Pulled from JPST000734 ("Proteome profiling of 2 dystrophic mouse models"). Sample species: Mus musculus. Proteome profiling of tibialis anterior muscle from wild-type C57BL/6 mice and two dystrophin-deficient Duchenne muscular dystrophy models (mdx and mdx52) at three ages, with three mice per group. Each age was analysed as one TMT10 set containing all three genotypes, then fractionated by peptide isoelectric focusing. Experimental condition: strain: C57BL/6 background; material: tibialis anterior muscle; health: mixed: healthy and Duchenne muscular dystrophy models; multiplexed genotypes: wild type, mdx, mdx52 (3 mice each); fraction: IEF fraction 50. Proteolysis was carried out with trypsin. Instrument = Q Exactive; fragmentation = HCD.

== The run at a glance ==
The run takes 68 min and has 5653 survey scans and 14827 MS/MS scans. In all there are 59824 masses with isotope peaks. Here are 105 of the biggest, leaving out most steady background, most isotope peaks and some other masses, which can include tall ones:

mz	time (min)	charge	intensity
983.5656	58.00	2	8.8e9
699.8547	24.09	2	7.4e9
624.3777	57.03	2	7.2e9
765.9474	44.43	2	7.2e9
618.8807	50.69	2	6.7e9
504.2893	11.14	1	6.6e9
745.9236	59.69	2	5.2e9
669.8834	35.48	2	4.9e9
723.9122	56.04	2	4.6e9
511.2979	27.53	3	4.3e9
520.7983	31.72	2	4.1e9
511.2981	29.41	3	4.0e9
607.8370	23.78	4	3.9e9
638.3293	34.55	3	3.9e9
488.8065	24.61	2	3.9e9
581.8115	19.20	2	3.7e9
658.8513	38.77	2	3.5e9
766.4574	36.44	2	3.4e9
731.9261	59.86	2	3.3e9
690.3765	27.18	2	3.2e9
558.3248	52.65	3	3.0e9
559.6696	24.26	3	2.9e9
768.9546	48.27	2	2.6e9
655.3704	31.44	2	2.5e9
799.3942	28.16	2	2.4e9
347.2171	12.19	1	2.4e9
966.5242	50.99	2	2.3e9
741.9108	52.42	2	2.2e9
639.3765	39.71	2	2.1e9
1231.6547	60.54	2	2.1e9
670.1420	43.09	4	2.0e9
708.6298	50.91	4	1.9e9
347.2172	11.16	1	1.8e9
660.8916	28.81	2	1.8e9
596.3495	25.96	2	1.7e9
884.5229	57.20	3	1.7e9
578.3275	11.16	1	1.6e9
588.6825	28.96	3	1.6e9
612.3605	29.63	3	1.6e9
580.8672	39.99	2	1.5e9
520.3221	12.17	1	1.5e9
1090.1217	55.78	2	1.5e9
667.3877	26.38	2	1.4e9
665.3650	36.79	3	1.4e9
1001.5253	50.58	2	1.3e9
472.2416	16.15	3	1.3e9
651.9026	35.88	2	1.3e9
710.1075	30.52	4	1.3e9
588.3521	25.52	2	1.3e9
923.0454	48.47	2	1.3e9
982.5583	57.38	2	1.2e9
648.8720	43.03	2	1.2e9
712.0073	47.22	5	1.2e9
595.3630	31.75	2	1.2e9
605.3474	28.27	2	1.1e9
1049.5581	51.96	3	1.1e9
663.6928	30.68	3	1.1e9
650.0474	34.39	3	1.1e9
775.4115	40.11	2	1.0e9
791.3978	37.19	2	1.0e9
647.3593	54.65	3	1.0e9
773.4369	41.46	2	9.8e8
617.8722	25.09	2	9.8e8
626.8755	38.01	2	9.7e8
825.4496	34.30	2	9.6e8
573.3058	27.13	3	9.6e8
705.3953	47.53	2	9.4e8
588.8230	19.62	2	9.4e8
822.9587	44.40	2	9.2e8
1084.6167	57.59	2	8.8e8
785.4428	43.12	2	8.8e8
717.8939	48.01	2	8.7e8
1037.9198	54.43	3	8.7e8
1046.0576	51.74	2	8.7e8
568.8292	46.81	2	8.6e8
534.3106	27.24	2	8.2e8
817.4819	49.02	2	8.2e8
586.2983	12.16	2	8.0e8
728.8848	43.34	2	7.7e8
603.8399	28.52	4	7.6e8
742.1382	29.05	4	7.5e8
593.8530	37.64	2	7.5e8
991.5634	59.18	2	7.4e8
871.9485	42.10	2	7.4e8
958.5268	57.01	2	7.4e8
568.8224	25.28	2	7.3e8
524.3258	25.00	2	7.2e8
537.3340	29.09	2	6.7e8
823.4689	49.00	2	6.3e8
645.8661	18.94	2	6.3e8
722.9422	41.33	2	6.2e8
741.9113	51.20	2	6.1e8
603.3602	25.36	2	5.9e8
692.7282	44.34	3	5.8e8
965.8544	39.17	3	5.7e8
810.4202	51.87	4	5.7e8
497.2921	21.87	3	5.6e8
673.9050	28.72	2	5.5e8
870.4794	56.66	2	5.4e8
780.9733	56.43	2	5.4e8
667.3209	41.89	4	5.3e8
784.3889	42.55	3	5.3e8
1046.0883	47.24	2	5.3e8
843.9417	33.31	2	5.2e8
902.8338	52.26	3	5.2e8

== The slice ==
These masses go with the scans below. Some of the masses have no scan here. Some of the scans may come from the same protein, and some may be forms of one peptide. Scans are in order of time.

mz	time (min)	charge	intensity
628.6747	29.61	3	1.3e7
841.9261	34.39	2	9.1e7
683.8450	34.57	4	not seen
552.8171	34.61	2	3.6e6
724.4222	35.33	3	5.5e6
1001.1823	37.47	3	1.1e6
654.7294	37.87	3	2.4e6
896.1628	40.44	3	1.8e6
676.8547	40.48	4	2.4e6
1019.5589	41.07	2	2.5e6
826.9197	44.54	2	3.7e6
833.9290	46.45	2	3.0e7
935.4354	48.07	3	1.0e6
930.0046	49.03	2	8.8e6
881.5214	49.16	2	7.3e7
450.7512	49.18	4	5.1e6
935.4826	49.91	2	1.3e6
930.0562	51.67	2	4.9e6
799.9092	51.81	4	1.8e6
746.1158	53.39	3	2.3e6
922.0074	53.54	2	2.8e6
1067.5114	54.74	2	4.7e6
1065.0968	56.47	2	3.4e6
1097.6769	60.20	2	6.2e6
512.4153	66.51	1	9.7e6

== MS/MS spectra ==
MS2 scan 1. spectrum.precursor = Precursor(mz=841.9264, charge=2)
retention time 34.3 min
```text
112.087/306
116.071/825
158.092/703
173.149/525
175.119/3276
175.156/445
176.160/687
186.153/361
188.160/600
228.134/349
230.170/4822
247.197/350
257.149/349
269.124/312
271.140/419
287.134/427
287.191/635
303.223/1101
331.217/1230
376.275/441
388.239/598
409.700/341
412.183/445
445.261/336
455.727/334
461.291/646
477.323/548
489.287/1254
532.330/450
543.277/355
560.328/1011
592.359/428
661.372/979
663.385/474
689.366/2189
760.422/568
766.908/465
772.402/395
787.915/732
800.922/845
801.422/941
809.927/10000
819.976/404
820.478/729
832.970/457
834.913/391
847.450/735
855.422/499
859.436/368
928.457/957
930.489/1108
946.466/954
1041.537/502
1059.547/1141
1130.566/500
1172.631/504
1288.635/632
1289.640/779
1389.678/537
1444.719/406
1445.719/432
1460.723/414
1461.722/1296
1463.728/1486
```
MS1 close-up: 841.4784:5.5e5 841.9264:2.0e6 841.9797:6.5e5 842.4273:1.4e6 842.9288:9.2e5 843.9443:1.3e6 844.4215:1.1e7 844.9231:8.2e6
Call: [+229.1629]-TGTAEM[+15.9949]SSILE[+14.0157]ER [moderate, 75%] or [+229.1629]-TGTAEM[+15.9949]SSILEE[+14.0157]R [very low, 10%]
These differ only in where the modification sits.
Marked peaks (first sequence): 175.119 is y1, 760.422 is y6, 847.450 is y7, 331.217 is b1, 388.239 is b2, 489.287 is b3, 560.328 is b4, 689.366 is b5, 158.092 is y1-17, 287.134 is y2-17, 543.277 is y4-17, 930.489 is y8-64, 1130.566 is y10-64, 1288.635 is y12-64, 772.402 is b6-64, 859.436 is b7-64, 946.466 is b8-64, 1059.547 is b9-64, 1172.631 is b10-64, 303.223 is a1, 461.291 is a3, 532.330 is a4, 661.372 is a5, 809.927 is precursor-64^2+, 112.087 is imm(R-17), 230.170 is tag ion, 1289.640 is y12-64 M+1

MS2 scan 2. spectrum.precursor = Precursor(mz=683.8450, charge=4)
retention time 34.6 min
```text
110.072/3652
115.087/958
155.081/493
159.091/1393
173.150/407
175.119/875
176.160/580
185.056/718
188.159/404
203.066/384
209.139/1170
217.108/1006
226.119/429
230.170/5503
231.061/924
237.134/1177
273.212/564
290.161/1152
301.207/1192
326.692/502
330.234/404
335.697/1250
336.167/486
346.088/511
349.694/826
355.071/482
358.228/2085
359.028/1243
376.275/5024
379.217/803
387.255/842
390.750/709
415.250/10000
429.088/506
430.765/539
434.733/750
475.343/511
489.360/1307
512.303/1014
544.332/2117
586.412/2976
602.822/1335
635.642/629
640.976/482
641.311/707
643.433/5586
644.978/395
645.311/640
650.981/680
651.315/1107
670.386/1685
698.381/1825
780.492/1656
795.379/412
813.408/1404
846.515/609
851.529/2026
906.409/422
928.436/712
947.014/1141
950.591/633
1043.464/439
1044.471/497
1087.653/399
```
Call: [+229.1629]-AGGPWDDDN[+0.9840]AEERHVAHGPLK[+229.1629] selected as M+2 [high, 85%]
Marked peaks: 376.275 is y1, 489.360 is y2, 586.412 is y3, 643.433 is y4, 780.492 is y5, 390.750 is y5^2+, 851.529 is y6, 950.591 is y7, 1087.653 is y8, 544.332 is y8^2+, 301.207 is b1, 358.228 is b2, 415.250 is b3, 512.303 is b4, 698.381 is b5, 813.408 is b6, 928.436 is b7, 1043.464 is b8, 1044.471 is b17^2+, 273.212 is a1, 330.234 is a2, 387.255 is a3, 670.386 is a5, 155.081 is internal-GP, 203.066 is internal-DD-28, 209.139 is internal-HV-28, 231.061 is internal-DD, 237.134 is internal-HV, 346.088 is internal-DDD, 110.072 is imm(H), 159.091 is imm(W), 230.170 is tag ion

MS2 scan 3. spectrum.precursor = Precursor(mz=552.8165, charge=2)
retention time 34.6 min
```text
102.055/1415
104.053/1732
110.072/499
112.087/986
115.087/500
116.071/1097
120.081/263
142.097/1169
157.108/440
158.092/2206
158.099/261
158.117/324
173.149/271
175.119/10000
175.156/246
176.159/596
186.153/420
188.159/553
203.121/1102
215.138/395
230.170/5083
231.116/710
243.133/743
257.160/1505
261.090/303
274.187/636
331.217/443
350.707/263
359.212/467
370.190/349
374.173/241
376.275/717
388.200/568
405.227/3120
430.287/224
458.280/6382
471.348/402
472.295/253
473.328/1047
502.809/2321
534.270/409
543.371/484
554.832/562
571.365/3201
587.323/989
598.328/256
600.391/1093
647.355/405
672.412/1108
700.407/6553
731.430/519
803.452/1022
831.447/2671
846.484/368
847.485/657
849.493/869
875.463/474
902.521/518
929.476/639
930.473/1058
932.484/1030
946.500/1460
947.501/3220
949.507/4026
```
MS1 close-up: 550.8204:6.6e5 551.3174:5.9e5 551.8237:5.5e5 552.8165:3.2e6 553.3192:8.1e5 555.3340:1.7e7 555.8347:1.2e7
Call: [+229.1629]-IDLYD[-18.0106]VR [high, 90%]
Marked peaks: 175.119 is y1, 274.187 is y2, 534.270 is y4, 647.355 is y5, 458.280 is b2, 571.365 is b3, 831.447 is b5, 157.108 is y1-18, 158.092 is y1-17, 257.160 is y2-17, 430.287 is a2, 543.371 is a3, 803.452 is a5, 374.173 is internal-LYD[-18.0106], 112.087 is imm(R-17), 230.170 is tag ion

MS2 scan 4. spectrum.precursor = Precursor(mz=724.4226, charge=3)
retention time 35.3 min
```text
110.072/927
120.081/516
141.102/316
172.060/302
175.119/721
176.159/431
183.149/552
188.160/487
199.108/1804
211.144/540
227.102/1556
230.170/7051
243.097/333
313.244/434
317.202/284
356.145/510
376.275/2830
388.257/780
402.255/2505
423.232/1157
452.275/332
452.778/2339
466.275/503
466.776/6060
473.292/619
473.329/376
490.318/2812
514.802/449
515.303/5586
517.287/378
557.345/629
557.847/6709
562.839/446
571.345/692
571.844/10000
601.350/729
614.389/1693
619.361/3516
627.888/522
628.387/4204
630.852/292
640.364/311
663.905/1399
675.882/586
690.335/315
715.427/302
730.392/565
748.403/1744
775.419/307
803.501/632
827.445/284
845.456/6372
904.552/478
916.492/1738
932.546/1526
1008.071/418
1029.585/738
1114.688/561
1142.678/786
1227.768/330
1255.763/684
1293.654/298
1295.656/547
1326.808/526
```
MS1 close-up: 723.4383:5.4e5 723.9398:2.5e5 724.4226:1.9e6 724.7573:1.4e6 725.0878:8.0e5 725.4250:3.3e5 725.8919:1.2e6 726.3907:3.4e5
Call: [+229.1629]-SK[+229.1629]EEPLLAPEENK[+229.1629] [very high, 99%]
Marked peaks: 376.275 is y1, 490.318 is y2, 619.361 is y3, 748.403 is y4, 845.456 is y5, 423.232 is y5^2+, 916.492 is y6, 317.202 is b1, 803.501 is b3, 402.255 is b3^2+, 932.546 is b4, 466.776 is b4^2+, 515.303 is b5^2+, 1142.678 is b6, 571.844 is b6^2+, 1255.763 is b7, 628.387 is b7^2+, 1326.808 is b8, 663.905 is b8^2+, 473.292 is y2-17, 601.350 is y3-18, 730.392 is y4-18, 827.445 is y5-18, 675.882 is y10-18^2+, 562.839 is b6-18^2+, 904.552 is a4, 1114.688 is a6, 1227.768 is a7, 183.149 is internal-PL-28, 199.108 is internal-EP-28, 211.144 is internal-PL, 227.102 is internal-EP, 356.145 is internal-EEP, 230.170 is tag ion

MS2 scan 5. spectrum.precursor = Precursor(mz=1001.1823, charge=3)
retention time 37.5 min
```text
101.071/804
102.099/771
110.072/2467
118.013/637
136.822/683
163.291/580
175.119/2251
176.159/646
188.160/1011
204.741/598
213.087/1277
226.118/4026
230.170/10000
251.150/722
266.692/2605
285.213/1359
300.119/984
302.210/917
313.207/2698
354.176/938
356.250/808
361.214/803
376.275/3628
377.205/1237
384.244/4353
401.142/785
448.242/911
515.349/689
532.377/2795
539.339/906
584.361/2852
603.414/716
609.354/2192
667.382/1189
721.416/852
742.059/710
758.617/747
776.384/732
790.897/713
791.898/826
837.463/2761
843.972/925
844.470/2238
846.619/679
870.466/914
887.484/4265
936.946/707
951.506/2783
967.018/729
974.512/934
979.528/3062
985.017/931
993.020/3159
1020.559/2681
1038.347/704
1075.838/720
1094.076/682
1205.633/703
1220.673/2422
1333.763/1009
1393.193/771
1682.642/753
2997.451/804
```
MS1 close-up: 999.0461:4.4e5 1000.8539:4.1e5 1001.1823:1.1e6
Call: [+229.1629]-M[+15.9949]APQLDN[+0.9840]PDSPQQISISNSEARK[+229.1629] [low, 55%] or [+229.1629]-M[+15.9949]APQ[+0.9840]LDNPDSPQQISISNSEARK[+229.1629] [very low, 20%] or [+229.1629]-M[+15.9949]APQLDNPDSPQQISISNSEARK[+229.1629] selected as M+1 [very low, 10%]
The 1 Da shift has two readings: isotope or deamidation.
Marked peaks (first sequence): 376.275 is y1, 532.377 is y2, 266.692 is y2^2+, 603.414 is y3, 302.210 is y3^2+, 1020.559 is y7, 1220.673 is y9, 1333.763 is y10, 667.382 is y10^2+, 843.972 is y13^2+, 887.484 is y14^2+, 377.205 is b1, 448.242 is b2, 515.349 is y2-17, 985.017 is y16-17^2+, 384.244 is b2-64, 609.354 is b4-64, 837.463 is b6-64, 300.119 is internal-PDS, 354.176 is internal-PQQ, 101.071 is imm(Q), 230.170 is tag ion

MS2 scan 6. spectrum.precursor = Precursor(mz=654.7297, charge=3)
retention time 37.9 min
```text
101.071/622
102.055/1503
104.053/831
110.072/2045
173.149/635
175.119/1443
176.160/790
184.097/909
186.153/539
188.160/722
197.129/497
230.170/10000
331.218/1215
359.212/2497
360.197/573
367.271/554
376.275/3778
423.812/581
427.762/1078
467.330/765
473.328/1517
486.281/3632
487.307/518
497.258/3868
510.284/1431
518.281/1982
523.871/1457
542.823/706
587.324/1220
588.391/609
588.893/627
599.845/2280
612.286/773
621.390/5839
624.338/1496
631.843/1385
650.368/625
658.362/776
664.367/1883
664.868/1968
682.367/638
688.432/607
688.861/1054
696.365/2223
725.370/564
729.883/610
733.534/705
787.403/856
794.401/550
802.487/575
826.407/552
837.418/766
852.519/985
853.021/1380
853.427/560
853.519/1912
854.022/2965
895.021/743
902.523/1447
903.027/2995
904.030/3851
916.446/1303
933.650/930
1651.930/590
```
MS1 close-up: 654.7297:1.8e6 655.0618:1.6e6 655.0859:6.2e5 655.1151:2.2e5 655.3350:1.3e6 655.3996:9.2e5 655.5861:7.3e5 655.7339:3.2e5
Call: [+229.1629]-EK[+100.0160]AEELSLK[+229.1629]K[+229.1629] [high, 90%]
Marked peaks: 376.275 is y1, 733.534 is y2, 367.271 is y2^2+, 423.812 is y3^2+, 933.650 is y4, 467.330 is y4^2+, 523.871 is y5^2+, 588.391 is y6^2+, 688.432 is y8^2+, 802.487 is y9^2+, 359.212 is b1, 587.324 is b2, 658.362 is b3, 787.403 is b4, 916.446 is b5, 331.218 is a1, 102.055 is imm(E), 230.170 is tag ion, 588.893 is y6^2+ M+1

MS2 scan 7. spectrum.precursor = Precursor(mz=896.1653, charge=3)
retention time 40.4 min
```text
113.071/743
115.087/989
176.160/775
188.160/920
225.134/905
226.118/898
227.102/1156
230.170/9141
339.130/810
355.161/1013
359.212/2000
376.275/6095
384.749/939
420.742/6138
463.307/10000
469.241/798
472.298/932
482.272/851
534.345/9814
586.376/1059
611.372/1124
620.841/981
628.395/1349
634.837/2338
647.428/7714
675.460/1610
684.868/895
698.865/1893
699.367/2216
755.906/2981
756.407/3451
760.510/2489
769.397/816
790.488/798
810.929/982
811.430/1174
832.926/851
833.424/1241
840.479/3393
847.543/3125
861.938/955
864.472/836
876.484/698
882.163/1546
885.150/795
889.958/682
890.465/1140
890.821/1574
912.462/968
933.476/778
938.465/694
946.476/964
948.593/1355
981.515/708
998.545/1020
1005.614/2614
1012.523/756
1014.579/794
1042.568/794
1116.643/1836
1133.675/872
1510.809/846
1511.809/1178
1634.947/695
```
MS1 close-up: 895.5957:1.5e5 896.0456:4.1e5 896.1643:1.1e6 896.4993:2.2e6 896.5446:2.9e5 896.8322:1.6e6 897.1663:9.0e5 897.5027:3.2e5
Call: [+229.1629]-ELRPDTTPEQ[+0.9840]RQGTSLLASK[+229.1629] [very low, 30%] or [+229.1629]-ELRPDTTPEQRQGTSLLASK[+229.1629] selected as M+1 [very low, 30%] or [+229.1629]-ELRPDTTPEQRQ[+0.9840]GTSLLASK[+229.1629] [very low, 25%]
The 1 Da shift has two readings: isotope or deamidation.
Marked peaks (first sequence): 376.275 is y1, 463.307 is y2, 534.345 is y3, 647.428 is y4, 760.510 is y5, 847.543 is y6, 948.593 is y7, 1005.614 is y8, 1133.675 is y9, 981.515 is y16^2+, 359.212 is b1, 472.298 is b2, 628.395 is b3, 840.479 is b5, 420.742 is b5^2+, 1042.568 is b7, 634.837 is b9^2+, 1116.643 is y9-17, 864.472 is y14-18^2+, 611.372 is b3-17, 832.926 is b12-17^2+, 1014.579 is a7, 227.102 is internal-PE, 482.272 is internal-LRPD, 230.170 is tag ion, 833.424 is b12-17^2+ M+1

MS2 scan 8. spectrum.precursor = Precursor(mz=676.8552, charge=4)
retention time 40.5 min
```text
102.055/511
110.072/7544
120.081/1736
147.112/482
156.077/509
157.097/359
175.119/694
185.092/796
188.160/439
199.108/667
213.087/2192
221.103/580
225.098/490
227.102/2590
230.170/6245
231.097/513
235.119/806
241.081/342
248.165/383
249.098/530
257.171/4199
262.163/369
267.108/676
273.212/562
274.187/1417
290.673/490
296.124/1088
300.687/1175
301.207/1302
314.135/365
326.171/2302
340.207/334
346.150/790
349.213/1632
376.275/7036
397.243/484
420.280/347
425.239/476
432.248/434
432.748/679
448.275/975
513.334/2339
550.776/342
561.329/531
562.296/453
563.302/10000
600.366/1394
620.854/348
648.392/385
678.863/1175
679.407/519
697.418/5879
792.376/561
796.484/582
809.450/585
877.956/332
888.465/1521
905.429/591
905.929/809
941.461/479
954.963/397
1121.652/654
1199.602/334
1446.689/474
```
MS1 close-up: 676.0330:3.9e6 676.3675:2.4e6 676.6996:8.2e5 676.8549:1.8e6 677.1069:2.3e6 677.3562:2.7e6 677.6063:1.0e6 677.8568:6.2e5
Call: [+229.1629]-AFDLPDTEAQEHPEVVPSHK[+229.1629] [very high, 99%]
Marked peaks: 376.275 is y1, 513.334 is y2, 257.171 is y2^2+, 600.366 is y3, 300.687 is y3^2+, 697.418 is y4, 349.213 is y4^2+, 796.484 is y5, 1121.652 is y8, 561.329 is y8^2+, 301.207 is b1, 448.275 is b2, 563.302 is b3, 888.465 is b6, 1446.689 is b11, 792.376 is b12^2+, 905.429 is b14^2+, 954.963 is b15^2+, 679.407 is y4-18, 340.207 is y4-18^2+, 620.854 is y9-18^2+, 273.212 is a1, 420.280 is a2, 157.097 is internal-PS-28, 185.092 is internal-PS, 199.108 is internal-PE-28, 213.087 is internal-PD, 225.098 is internal-SH, 227.102 is internal-PE, 231.097 is internal-TE, 235.119 is internal-HP, 249.098 is internal-EH-18, 267.108 is internal-EH, 296.124 is internal-PDT-18, 314.135 is internal-PDT, 326.171 is internal-DLP, 425.239 is internal-PEVV, 102.055 is imm(E), 110.072 is imm(H), 120.081 is imm(F), 230.170 is tag ion, 905.929 is b14^2+ M+1

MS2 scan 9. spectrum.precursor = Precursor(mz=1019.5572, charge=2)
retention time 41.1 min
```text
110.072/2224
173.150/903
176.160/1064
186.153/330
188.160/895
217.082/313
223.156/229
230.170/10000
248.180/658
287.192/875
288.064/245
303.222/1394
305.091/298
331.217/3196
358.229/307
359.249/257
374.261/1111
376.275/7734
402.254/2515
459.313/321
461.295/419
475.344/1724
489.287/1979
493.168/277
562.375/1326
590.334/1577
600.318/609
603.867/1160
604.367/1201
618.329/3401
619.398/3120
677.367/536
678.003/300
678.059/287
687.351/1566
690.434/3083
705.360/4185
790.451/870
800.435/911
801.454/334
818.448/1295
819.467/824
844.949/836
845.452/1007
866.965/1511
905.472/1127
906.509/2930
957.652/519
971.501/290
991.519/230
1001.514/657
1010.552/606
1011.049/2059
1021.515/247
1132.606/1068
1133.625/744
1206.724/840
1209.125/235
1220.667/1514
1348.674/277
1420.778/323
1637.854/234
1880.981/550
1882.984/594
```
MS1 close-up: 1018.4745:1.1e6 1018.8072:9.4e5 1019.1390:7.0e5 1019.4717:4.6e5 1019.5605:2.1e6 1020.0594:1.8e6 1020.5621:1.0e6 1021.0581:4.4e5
Call: [+229.1629]-TASESISNLSEAGSVK[+229.1629] [very high, 99%]
Marked peaks: 376.275 is y1, 475.344 is y2, 562.375 is y3, 619.398 is y4, 690.434 is y5, 906.509 is y7, 1133.625 is y9, 1220.667 is y10, 1420.778 is y12, 331.217 is b1, 402.254 is b2, 489.287 is b3, 618.329 is b4, 705.360 is b5, 818.448 is b6, 905.472 is b7, 1132.606 is b9, 1348.674 is b11, 359.249 is y1-17, 845.452 is y15-18^2+, 600.318 is b4-18, 687.351 is b5-18, 800.435 is b6-18, 1001.514 is b8-18, 303.222 is a1, 374.261 is a2, 461.295 is a3, 590.334 is a4, 677.367 is a5, 790.451 is a6, 1010.552 is precursor-18^2+, 1011.049 is precursor-17^2+, 217.082 is internal-SE, 230.170 is tag ion

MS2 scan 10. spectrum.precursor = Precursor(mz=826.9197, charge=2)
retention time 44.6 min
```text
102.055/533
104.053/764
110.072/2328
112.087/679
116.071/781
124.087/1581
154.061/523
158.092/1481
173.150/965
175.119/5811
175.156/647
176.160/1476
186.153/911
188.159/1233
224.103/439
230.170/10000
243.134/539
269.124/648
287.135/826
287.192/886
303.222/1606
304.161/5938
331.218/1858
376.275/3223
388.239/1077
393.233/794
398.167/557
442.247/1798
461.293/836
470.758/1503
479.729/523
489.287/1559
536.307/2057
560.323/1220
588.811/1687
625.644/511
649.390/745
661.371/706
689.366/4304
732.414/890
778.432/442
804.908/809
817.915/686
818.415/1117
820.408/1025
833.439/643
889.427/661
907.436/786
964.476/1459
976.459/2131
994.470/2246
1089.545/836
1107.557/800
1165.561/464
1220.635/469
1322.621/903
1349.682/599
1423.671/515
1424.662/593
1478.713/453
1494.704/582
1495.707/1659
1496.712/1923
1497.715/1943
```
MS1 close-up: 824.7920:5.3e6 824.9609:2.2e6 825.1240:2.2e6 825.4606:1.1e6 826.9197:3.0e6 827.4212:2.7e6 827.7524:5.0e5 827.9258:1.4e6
Call: [+229.1629]-TGTAEMSSILEER [very high, 99%]
Marked peaks: 175.119 is y1, 304.161 is y2, 833.439 is y7, 964.476 is y8, 1322.621 is y12, 331.218 is b1, 388.239 is b2, 489.287 is b3, 560.323 is b4, 689.366 is b5, 820.408 is b6, 907.436 is b7, 994.470 is b8, 1107.557 is b9, 1220.635 is b10, 1349.682 is b11, 1478.713 is b12, 158.092 is y1-17, 287.135 is y2-17, 889.427 is b7-18, 976.459 is b8-18, 1089.545 is b9-18, 303.222 is a1, 461.293 is a3, 661.371 is a5, 817.915 is precursor-18^2+, 818.415 is precursor-17^2+, 243.134 is internal-LE, 102.055 is imm(E), 104.053 is imm(M), 112.087 is imm(R-17), 230.170 is tag ion

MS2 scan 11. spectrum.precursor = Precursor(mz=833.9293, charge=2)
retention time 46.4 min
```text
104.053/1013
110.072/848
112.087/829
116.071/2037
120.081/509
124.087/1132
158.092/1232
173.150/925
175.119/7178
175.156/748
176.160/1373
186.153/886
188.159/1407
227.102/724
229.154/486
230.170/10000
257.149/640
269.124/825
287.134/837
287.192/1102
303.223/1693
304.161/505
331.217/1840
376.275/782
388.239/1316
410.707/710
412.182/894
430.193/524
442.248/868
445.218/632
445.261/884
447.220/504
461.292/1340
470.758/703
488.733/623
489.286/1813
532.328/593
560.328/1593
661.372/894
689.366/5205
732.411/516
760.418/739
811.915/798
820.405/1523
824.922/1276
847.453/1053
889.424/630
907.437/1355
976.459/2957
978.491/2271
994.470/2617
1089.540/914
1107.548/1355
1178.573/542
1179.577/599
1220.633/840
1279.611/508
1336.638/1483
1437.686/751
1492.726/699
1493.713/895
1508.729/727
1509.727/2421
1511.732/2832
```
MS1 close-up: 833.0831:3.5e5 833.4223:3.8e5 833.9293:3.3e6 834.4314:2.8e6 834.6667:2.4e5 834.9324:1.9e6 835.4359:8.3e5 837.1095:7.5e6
Relative to scan 10, the neutral mass is about 14.02 Da heavier. The peaks in common include that scan's b5, b6, b7, b8, b9, b10, y1 and y2. Shifted by that mass: scan 10's b12 to 1492.726, y7 to 847.453, y8 to 978.491, y12 to 1336.638.
Call: [+229.1629]-TGTAEMSSILE[+14.0157]ER [high, 90%]
Marked peaks: 175.119 is y1, 304.161 is y2, 447.220 is y3, 760.418 is y6, 847.453 is y7, 978.491 is y8, 1178.573 is y10, 1279.611 is y11, 1336.638 is y12, 331.217 is b1, 388.239 is b2, 489.286 is b3, 560.328 is b4, 689.366 is b5, 820.405 is b6, 907.437 is b7, 994.470 is b8, 1107.548 is b9, 1220.633 is b10, 1492.726 is b12, 158.092 is y1-17, 287.134 is y2-17, 430.193 is y3-17, 889.424 is b7-18, 976.459 is b8-18, 1089.540 is b9-18, 303.223 is a1, 461.292 is a3, 532.328 is a4, 661.372 is a5, 824.922 is precursor-18^2+, 229.154 is internal-LE[+14.0157]-28, 257.149 is internal-LE[+14.0157], 104.053 is imm(M), 112.087 is imm(R-17), 230.170 is tag ion, 1179.577 is y10 M+1

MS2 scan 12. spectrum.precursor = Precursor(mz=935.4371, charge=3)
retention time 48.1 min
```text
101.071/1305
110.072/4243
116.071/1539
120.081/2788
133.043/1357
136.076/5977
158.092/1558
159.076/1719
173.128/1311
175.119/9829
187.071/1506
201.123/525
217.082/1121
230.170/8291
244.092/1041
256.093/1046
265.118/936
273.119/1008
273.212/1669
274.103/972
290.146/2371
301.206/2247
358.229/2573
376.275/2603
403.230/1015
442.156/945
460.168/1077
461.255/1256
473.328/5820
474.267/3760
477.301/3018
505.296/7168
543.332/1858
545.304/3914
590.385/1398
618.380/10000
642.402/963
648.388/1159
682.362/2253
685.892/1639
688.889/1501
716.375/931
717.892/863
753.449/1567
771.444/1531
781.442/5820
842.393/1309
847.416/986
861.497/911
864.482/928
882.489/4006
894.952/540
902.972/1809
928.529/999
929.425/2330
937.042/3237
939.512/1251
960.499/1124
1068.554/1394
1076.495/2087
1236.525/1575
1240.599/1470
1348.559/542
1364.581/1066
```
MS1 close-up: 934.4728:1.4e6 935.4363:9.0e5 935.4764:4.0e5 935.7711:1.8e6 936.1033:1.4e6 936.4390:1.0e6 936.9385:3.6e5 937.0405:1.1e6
Call: [+229.1629]-AGFLYTGEGDTVQC[+57.0215]FSC[+57.0215]HAAIDR [very high, 99%]
Marked peaks: 175.119 is y1, 290.146 is y2, 403.230 is y3, 474.267 is y4, 545.304 is y5, 682.362 is y6, 842.393 is y7, 929.425 is y8, 1076.495 is y9, 1236.525 is y10, 1364.581 is y11, 301.206 is b1, 358.229 is b2, 505.296 is b3, 618.380 is b4, 781.442 is b5, 882.489 is b6, 939.512 is b7, 1068.554 is b8, 1240.599 is b10, 158.092 is y1-17, 273.119 is y2-17, 864.482 is b6-18, 273.212 is a1, 477.301 is a3, 590.385 is a4, 753.449 is a5, 159.076 is internal-TG, 173.128 is internal-TV-28, 187.071 is internal-GE, 201.123 is internal-TV, 217.082 is internal-DT, 244.092 is internal-GEG, 256.093 is internal-GDT-18, 265.118 is internal-YT, 274.103 is internal-GDT, 101.071 is imm(Q), 110.072 is imm(H), 120.081 is imm(F), 133.043 is imm(C(cam)), 136.076 is imm(Y), 230.170 is tag ion

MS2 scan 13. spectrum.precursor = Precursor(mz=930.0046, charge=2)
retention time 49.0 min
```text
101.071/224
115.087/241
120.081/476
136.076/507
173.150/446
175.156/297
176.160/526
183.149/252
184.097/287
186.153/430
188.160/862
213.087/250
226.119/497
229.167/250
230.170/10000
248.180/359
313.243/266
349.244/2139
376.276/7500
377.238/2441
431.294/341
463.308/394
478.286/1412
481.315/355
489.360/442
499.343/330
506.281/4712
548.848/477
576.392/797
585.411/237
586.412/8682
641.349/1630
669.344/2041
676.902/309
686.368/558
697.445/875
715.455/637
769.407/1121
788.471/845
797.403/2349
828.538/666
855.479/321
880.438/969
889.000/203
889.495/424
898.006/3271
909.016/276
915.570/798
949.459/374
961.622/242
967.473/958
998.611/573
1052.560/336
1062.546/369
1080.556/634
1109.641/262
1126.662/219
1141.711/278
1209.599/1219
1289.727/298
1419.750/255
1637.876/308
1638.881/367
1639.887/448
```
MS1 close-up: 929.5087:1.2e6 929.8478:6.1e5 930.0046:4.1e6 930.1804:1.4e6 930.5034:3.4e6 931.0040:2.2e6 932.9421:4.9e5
Call: [+229.1629]-FEYQM[+15.9949]SLEPIK[+229.1629] [very high, 99%]
Marked peaks: 376.276 is y1, 489.360 is y2, 586.412 is y3, 715.455 is y4, 828.538 is y5, 915.570 is y6, 377.238 is b1, 506.281 is b2, 669.344 is b3, 797.403 is b4, 697.445 is y4-18, 998.611 is y7-64, 1126.662 is y8-64, 1289.727 is y9-64, 880.438 is b5-64, 967.473 is b6-64, 1080.556 is b7-64, 1209.599 is b8-64, 349.244 is a1, 478.286 is a2, 641.349 is a3, 769.407 is a4, 898.006 is precursor-64^2+, 101.071 is imm(Q), 120.081 is imm(F), 136.076 is imm(Y), 230.170 is tag ion

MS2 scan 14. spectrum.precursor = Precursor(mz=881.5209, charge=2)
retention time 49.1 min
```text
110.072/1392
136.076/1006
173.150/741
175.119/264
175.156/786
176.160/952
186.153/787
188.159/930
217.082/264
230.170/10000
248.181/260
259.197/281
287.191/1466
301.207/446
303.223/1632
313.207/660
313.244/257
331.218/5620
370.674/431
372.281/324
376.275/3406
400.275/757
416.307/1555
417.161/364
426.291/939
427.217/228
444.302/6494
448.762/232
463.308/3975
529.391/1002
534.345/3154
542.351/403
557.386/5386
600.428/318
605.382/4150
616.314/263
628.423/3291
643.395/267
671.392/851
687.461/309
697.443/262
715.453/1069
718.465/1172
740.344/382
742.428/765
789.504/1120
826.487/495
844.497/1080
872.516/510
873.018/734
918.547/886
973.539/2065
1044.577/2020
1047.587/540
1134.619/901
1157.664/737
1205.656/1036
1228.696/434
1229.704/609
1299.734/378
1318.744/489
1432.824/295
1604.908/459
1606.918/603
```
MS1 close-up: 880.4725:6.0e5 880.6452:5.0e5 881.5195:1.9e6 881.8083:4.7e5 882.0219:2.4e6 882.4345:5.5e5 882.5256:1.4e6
Call: [+229.1629]-TLLASEEAIAASK[+229.1629] [very high, 99%]
Marked peaks: 376.275 is y1, 463.308 is y2, 534.345 is y3, 605.382 is y4, 718.465 is y5, 789.504 is y6, 918.547 is y7, 1047.587 is y8, 1134.619 is y9, 1205.656 is y10, 1318.744 is y11, 331.218 is b1, 444.302 is b2, 557.386 is b3, 628.423 is b4, 715.453 is b5, 844.497 is b6, 973.539 is b7, 1044.577 is b8, 1157.664 is b9, 1228.696 is b10, 1299.734 is b11, 426.291 is b2-18, 697.443 is b5-18, 826.487 is b6-18, 303.223 is a1, 416.307 is a2, 529.391 is a3, 600.428 is a4, 687.461 is a5, 872.516 is precursor-18^2+, 217.082 is internal-SE, 417.161 is internal-ASEE, 230.170 is tag ion, 873.018 is precursor-18^2+ M+1, 1229.704 is b10 M+1

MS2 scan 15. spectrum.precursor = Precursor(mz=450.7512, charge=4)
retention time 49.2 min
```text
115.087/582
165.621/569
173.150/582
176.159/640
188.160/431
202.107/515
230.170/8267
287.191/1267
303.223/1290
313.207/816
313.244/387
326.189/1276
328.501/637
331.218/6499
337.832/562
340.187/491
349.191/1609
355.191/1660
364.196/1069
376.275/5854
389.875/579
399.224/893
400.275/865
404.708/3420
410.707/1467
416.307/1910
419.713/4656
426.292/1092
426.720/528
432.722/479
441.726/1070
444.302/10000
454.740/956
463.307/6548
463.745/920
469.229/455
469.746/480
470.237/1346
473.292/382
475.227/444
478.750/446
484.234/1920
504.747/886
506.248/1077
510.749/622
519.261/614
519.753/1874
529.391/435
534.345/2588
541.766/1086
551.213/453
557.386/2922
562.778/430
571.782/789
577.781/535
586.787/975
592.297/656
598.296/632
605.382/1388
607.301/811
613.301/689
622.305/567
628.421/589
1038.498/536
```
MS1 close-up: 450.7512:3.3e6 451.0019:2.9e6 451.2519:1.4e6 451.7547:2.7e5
Against scan 14, the neutral mass is about 37.95 Da heavier. The peaks in common include that scan's b1, b2, b3, b4, y1, y2, y3 and y4.
Call: [+229.1629]-TLLASEEAIAASK[+229.1629] + a potassium ion in place of a proton (+37.956 Da) (site open) [high, 90%]
Marked peaks: 376.275 is y1, 463.307 is y2, 534.345 is y3, 605.382 is y4, 478.750 is y7^2+, 586.787 is y9^2+, 622.305 is y10^2+, 331.218 is b1, 444.302 is b2, 557.386 is b3, 628.421 is b4, 469.746 is y7-18^2+, 470.237 is y7-17^2+, 577.781 is y9-18^2+, 613.301 is y10-18^2+, 426.292 is b2-18, 303.223 is a1, 416.307 is a2, 529.391 is a3, 230.170 is tag ion

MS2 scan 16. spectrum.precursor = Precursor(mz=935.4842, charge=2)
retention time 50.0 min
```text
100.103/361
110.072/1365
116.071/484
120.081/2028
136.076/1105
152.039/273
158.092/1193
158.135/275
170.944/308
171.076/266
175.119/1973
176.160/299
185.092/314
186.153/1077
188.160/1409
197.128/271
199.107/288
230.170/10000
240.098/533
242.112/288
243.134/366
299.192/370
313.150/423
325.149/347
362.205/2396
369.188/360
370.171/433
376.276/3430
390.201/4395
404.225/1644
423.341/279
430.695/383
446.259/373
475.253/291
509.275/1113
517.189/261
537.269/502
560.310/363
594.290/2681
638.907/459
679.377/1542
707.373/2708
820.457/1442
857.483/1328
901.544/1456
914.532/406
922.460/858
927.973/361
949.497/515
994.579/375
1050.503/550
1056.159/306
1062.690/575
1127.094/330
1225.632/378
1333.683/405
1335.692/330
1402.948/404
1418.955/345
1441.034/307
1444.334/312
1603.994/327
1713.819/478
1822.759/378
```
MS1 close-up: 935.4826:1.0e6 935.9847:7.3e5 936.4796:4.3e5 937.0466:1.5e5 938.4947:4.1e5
Call: [+229.1629]-C[+57.0215]FGLIESSTLEQTR [very high, 99%]
Marked peaks: 175.119 is y1, 404.225 is y3, 1050.503 is y9, 1333.683 is y12, 390.201 is b1, 537.269 is b2, 594.290 is b3, 707.373 is b4, 820.457 is b5, 949.497 is b6, 158.092 is y1-17, 362.205 is a1, 509.275 is a2, 679.377 is a4, 120.081 is imm(F), 230.170 is tag ion

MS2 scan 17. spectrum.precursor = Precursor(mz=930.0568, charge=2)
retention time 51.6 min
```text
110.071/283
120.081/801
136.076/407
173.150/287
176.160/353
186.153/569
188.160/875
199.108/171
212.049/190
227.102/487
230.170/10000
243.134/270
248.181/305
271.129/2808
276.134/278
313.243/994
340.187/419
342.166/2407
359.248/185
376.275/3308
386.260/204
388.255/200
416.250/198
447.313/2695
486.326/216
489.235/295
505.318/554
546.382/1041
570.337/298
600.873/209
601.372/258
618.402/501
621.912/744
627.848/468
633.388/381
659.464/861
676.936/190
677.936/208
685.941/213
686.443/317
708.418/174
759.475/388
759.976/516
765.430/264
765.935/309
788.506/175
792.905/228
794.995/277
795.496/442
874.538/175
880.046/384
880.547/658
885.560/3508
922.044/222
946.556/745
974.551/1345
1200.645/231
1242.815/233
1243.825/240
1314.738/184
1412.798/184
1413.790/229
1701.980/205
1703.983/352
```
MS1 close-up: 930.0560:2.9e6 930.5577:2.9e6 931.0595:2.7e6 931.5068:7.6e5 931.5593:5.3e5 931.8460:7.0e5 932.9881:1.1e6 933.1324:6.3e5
Call: [+229.1629]-GIAFQK[+100.0160]PEIVAK[+229.1629] [high, 85%]
Marked peaks: 376.275 is y1, 447.313 is y2, 546.382 is y3, 659.464 is y4, 788.506 is y5, 885.560 is y6, 974.551 is b6, 1200.645 is b8, 1412.798 is b10, 359.248 is y1-17, 946.556 is a6, 340.187 is internal-PEI, 120.081 is imm(F), 230.170 is tag ion, 1413.790 is b10 M+1

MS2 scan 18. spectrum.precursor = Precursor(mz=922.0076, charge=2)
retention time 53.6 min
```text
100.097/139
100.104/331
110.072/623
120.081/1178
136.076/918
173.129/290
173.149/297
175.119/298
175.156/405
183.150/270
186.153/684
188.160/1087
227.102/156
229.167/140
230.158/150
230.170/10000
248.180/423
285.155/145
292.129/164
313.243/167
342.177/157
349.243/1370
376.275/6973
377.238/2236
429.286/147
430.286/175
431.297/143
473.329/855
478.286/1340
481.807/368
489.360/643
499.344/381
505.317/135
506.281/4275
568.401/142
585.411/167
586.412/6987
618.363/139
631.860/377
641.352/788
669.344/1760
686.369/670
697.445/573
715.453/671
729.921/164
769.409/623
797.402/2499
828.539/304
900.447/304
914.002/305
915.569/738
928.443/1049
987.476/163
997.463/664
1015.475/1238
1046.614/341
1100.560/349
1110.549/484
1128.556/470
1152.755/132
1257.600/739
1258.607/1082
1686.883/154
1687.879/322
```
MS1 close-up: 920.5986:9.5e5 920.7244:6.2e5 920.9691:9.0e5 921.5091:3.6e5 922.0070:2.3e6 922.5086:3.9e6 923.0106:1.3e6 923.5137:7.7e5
Relative to scan 13, the neutral mass is about 15.99 Da lighter. The peaks in common include that scan's b3, b4, y1, y2, y3, y4, y5 and y6.
Call: [+229.1629]-FEYQMSLEPIK[+229.1629] [very high, 99%]
Marked peaks: 376.275 is y1, 489.360 is y2, 586.412 is y3, 715.453 is y4, 828.539 is y5, 915.569 is y6, 1046.614 is y7, 377.238 is b1, 506.281 is b2, 669.344 is b3, 797.402 is b4, 928.443 is b5, 1015.475 is b6, 1128.556 is b7, 1257.600 is b8, 568.401 is y3-18, 697.445 is y4-18, 997.463 is b6-18, 1110.549 is b7-18, 349.243 is a1, 478.286 is a2, 641.352 is a3, 769.409 is a4, 900.447 is a5, 987.476 is a6, 1100.560 is a7, 227.102 is internal-EP, 292.129 is internal-YQ, 120.081 is imm(F), 136.076 is imm(Y), 230.170 is tag ion, 1258.607 is b8 M+1

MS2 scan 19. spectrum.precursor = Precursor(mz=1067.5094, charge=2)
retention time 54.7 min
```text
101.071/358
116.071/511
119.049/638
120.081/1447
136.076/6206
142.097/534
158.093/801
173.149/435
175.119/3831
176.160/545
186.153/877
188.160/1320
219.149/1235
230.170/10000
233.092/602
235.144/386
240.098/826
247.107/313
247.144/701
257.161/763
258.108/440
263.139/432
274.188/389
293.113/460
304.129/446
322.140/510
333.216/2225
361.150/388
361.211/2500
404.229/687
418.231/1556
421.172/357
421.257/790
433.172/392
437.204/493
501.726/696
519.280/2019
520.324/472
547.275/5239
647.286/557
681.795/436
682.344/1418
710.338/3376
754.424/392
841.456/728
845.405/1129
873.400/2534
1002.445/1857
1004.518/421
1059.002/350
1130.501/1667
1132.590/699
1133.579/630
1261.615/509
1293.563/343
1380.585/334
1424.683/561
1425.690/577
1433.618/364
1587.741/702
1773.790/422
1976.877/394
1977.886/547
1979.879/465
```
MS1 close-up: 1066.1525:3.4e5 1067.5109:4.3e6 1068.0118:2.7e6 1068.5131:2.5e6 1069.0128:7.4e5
Call: [+229.1629]-MGEYYEQYSAYVFVR [very high, 99%]
Marked peaks: 175.119 is y1, 274.188 is y2, 421.257 is y3, 520.324 is y4, 754.424 is y6, 841.456 is y7, 1004.518 is y8, 1261.615 is y10, 1424.683 is y11, 1587.741 is y12, 361.211 is b1, 418.231 is b2, 547.275 is b3, 710.338 is b4, 873.400 is b5, 1002.445 is b6, 1130.501 is b7, 1293.563 is b8, 1380.585 is b9, 158.093 is y1-17, 257.161 is y2-17, 404.229 is y3-17, 1433.618 is b10-18, 333.216 is a1, 519.280 is a3, 682.344 is a4, 845.405 is a5, 1059.002 is precursor-17^2+, 219.149 is internal-VF-28, 235.144 is internal-YV-28, 240.098 is internal-EQ-18, 247.144 is internal-VF, 258.108 is internal-EQ, 263.139 is internal-YV, 293.113 is internal-EY, 304.129 is internal-YSA-18, 322.140 is internal-YSA, 421.172 is internal-YEQ, 101.071 is imm(Q), 120.081 is imm(F), 136.076 is imm(Y), 230.170 is tag ion, 1425.690 is y11 M+1

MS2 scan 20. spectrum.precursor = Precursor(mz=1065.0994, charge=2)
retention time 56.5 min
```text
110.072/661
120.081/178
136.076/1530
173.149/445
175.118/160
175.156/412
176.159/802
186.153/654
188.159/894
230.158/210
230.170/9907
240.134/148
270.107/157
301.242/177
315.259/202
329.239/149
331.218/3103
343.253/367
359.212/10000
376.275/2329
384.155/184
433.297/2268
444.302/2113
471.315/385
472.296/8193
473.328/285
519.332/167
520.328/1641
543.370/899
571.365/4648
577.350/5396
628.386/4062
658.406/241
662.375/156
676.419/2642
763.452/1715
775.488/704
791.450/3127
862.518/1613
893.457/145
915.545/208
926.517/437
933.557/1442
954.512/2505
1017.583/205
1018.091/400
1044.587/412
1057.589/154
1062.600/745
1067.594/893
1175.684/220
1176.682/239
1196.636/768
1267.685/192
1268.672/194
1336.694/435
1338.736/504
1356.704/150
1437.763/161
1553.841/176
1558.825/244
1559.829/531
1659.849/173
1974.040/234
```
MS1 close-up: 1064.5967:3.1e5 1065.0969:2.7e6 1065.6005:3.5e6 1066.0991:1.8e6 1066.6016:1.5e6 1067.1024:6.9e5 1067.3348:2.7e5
Call: [+229.1629]-ELVGYYIEASVVGSGK[+229.1629] [very high, 99%]
Marked peaks: 376.275 is y1, 433.297 is y2, 520.328 is y3, 577.350 is y4, 676.419 is y5, 775.488 is y6, 862.518 is y7, 933.557 is y8, 1062.600 is y9, 1175.684 is y10, 1338.736 is y11, 1558.825 is y13, 359.212 is b1, 472.296 is b2, 571.365 is b3, 628.386 is b4, 791.450 is b5, 954.512 is b6, 1067.594 is b7, 1196.636 is b8, 1267.685 is b9, 658.406 is y5-18, 915.545 is y8-18, 1044.587 is y9-18, 1336.694 is b10-18, 331.218 is a1, 444.302 is a2, 543.370 is a3, 763.452 is a5, 926.517 is a6, 384.155 is internal-GYY, 136.076 is imm(Y), 230.170 is tag ion, 1176.682 is y10 M+1

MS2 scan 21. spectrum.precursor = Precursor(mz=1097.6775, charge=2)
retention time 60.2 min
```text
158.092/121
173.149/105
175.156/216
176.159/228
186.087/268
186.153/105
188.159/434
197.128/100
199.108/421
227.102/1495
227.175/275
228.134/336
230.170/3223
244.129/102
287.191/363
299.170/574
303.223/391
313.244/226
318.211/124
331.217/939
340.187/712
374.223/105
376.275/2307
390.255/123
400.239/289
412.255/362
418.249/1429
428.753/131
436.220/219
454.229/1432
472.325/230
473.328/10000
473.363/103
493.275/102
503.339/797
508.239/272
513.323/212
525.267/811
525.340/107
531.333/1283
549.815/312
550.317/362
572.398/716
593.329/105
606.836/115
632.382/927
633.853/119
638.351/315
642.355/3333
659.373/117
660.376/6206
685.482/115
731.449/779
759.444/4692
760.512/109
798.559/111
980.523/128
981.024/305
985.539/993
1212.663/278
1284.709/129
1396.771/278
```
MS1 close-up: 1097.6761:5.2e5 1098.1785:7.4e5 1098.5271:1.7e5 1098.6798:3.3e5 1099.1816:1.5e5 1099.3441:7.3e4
Call: [+229.1629]-TSLEVPEINALLLVPK[+229.1629] [very high, 99%]
Marked peaks: 376.275 is y1, 473.328 is y2, 572.398 is y3, 685.482 is y4, 798.559 is y5, 331.217 is b1, 418.249 is b2, 531.333 is b3, 660.376 is b4, 759.444 is b5, 985.539 is b7, 1212.663 is b9, 400.239 is b2-18, 513.323 is b3-18, 303.223 is a1, 390.255 is a2, 503.339 is a3, 632.382 is a4, 731.449 is a5, 158.092 is internal-NA-28, 186.087 is internal-NA, 197.128 is internal-VP, 199.108 is internal-PE-28, 227.102 is internal-PE, 227.175 is internal-LL, 228.134 is internal-IN, 299.170 is internal-INA, 340.187 is internal-PEI, 412.255 is internal-INAL, 454.229 is internal-PEIN, 525.267 is internal-PEINA, 638.351 is internal-PEINAL, 230.170 is tag ion

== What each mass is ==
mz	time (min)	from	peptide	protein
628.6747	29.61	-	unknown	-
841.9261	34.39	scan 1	[+229.1629]-TGTAEM[+15.9949]SSILE[+14.0157]ER (site uncertain)	Atp5f1a
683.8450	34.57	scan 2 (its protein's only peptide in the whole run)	[+229.1629]-AGGPWDDDN[+0.9840]AEERHVAHGPLK[+229.1629] selected as M+2	Map4 (rests on one peptide)
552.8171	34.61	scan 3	[+229.1629]-IDLYD[-18.0106]VR	Cacna2d1 (or a close relative)
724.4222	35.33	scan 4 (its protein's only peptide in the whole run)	[+229.1629]-SK[+229.1629]EEPLLAPEENK[+229.1629]	Ppp1r3a (rests on one peptide)
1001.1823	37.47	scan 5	[+229.1629]-M[+15.9949]APQLDN[+0.9840]PDSPQQISISNSEARK[+229.1629] (uncertain)	Lama2
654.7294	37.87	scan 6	[+229.1629]-EK[+100.0160]AEELSLK[+229.1629]K[+229.1629]	Myom1
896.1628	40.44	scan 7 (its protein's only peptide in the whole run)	[+229.1629]-ELRPDTTPEQ[+0.9840]RQGTSLLASK[+229.1629] (uncertain)	Map4 (rests on one peptide)
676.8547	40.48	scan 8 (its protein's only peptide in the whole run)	[+229.1629]-AFDLPDTEAQEHPEVVPSHK[+229.1629]	Clcc1 (rests on one peptide)
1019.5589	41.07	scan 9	[+229.1629]-TASESISNLSEAGSVK[+229.1629]	Clip1
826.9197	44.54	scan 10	[+229.1629]-TGTAEMSSILEER	Atp5f1a
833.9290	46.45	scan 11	[+229.1629]-TGTAEMSSILE[+14.0157]ER	Atp5f1a
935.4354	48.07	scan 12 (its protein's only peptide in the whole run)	[+229.1629]-AGFLYTGEGDTVQC[+57.0215]FSC[+57.0215]HAAIDR	Xiap (rests on one peptide)
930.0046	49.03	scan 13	[+229.1629]-FEYQM[+15.9949]SLEPIK[+229.1629]	Itga1
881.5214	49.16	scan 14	[+229.1629]-TLLASEEAIAASK[+229.1629]	Myom1
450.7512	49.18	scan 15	[+229.1629]-TLLASEEAIAASK[+229.1629] + a potassium ion in place of a proton (+37.956 Da) (site open)	Myom1
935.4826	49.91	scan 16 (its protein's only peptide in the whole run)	[+229.1629]-C[+57.0215]FGLIESSTLEQTR	Psme4 (rests on one peptide)
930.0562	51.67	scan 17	[+229.1629]-GIAFQK[+100.0160]PEIVAK[+229.1629]	Lama2
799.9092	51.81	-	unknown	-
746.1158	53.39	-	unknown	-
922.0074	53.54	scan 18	[+229.1629]-FEYQMSLEPIK[+229.1629]	Itga1
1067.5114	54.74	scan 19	[+229.1629]-MGEYYEQYSAYVFVR	Myom1
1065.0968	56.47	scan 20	[+229.1629]-ELVGYYIEASVVGSGK[+229.1629]	Myom1
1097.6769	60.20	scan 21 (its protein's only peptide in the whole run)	[+229.1629]-TSLEVPEINALLLVPK[+229.1629]	Thoc6 (rests on one peptide)
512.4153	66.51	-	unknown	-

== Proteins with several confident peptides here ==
- Scans 2 and 7: 2 peptides of Microtubule-associated protein (Map4, A0A0G2JFH2). These scans cover residues 150-170 and 347-366 of its 1441 residues.
- Scans 5 and 17: 2 peptides of Laminin subunit alpha-2 (Lama2, Q60675). These scans cover residues 550-572 and 1205-1216 of its 3118 residues.
- Scans 6, 14, 15, 19 and 20: 4 peptides of Myomesin-1 (Myom1, Q62234). These scans cover residues 181-193, 228-237, 466-480 and 747-762 of its 1667 residues.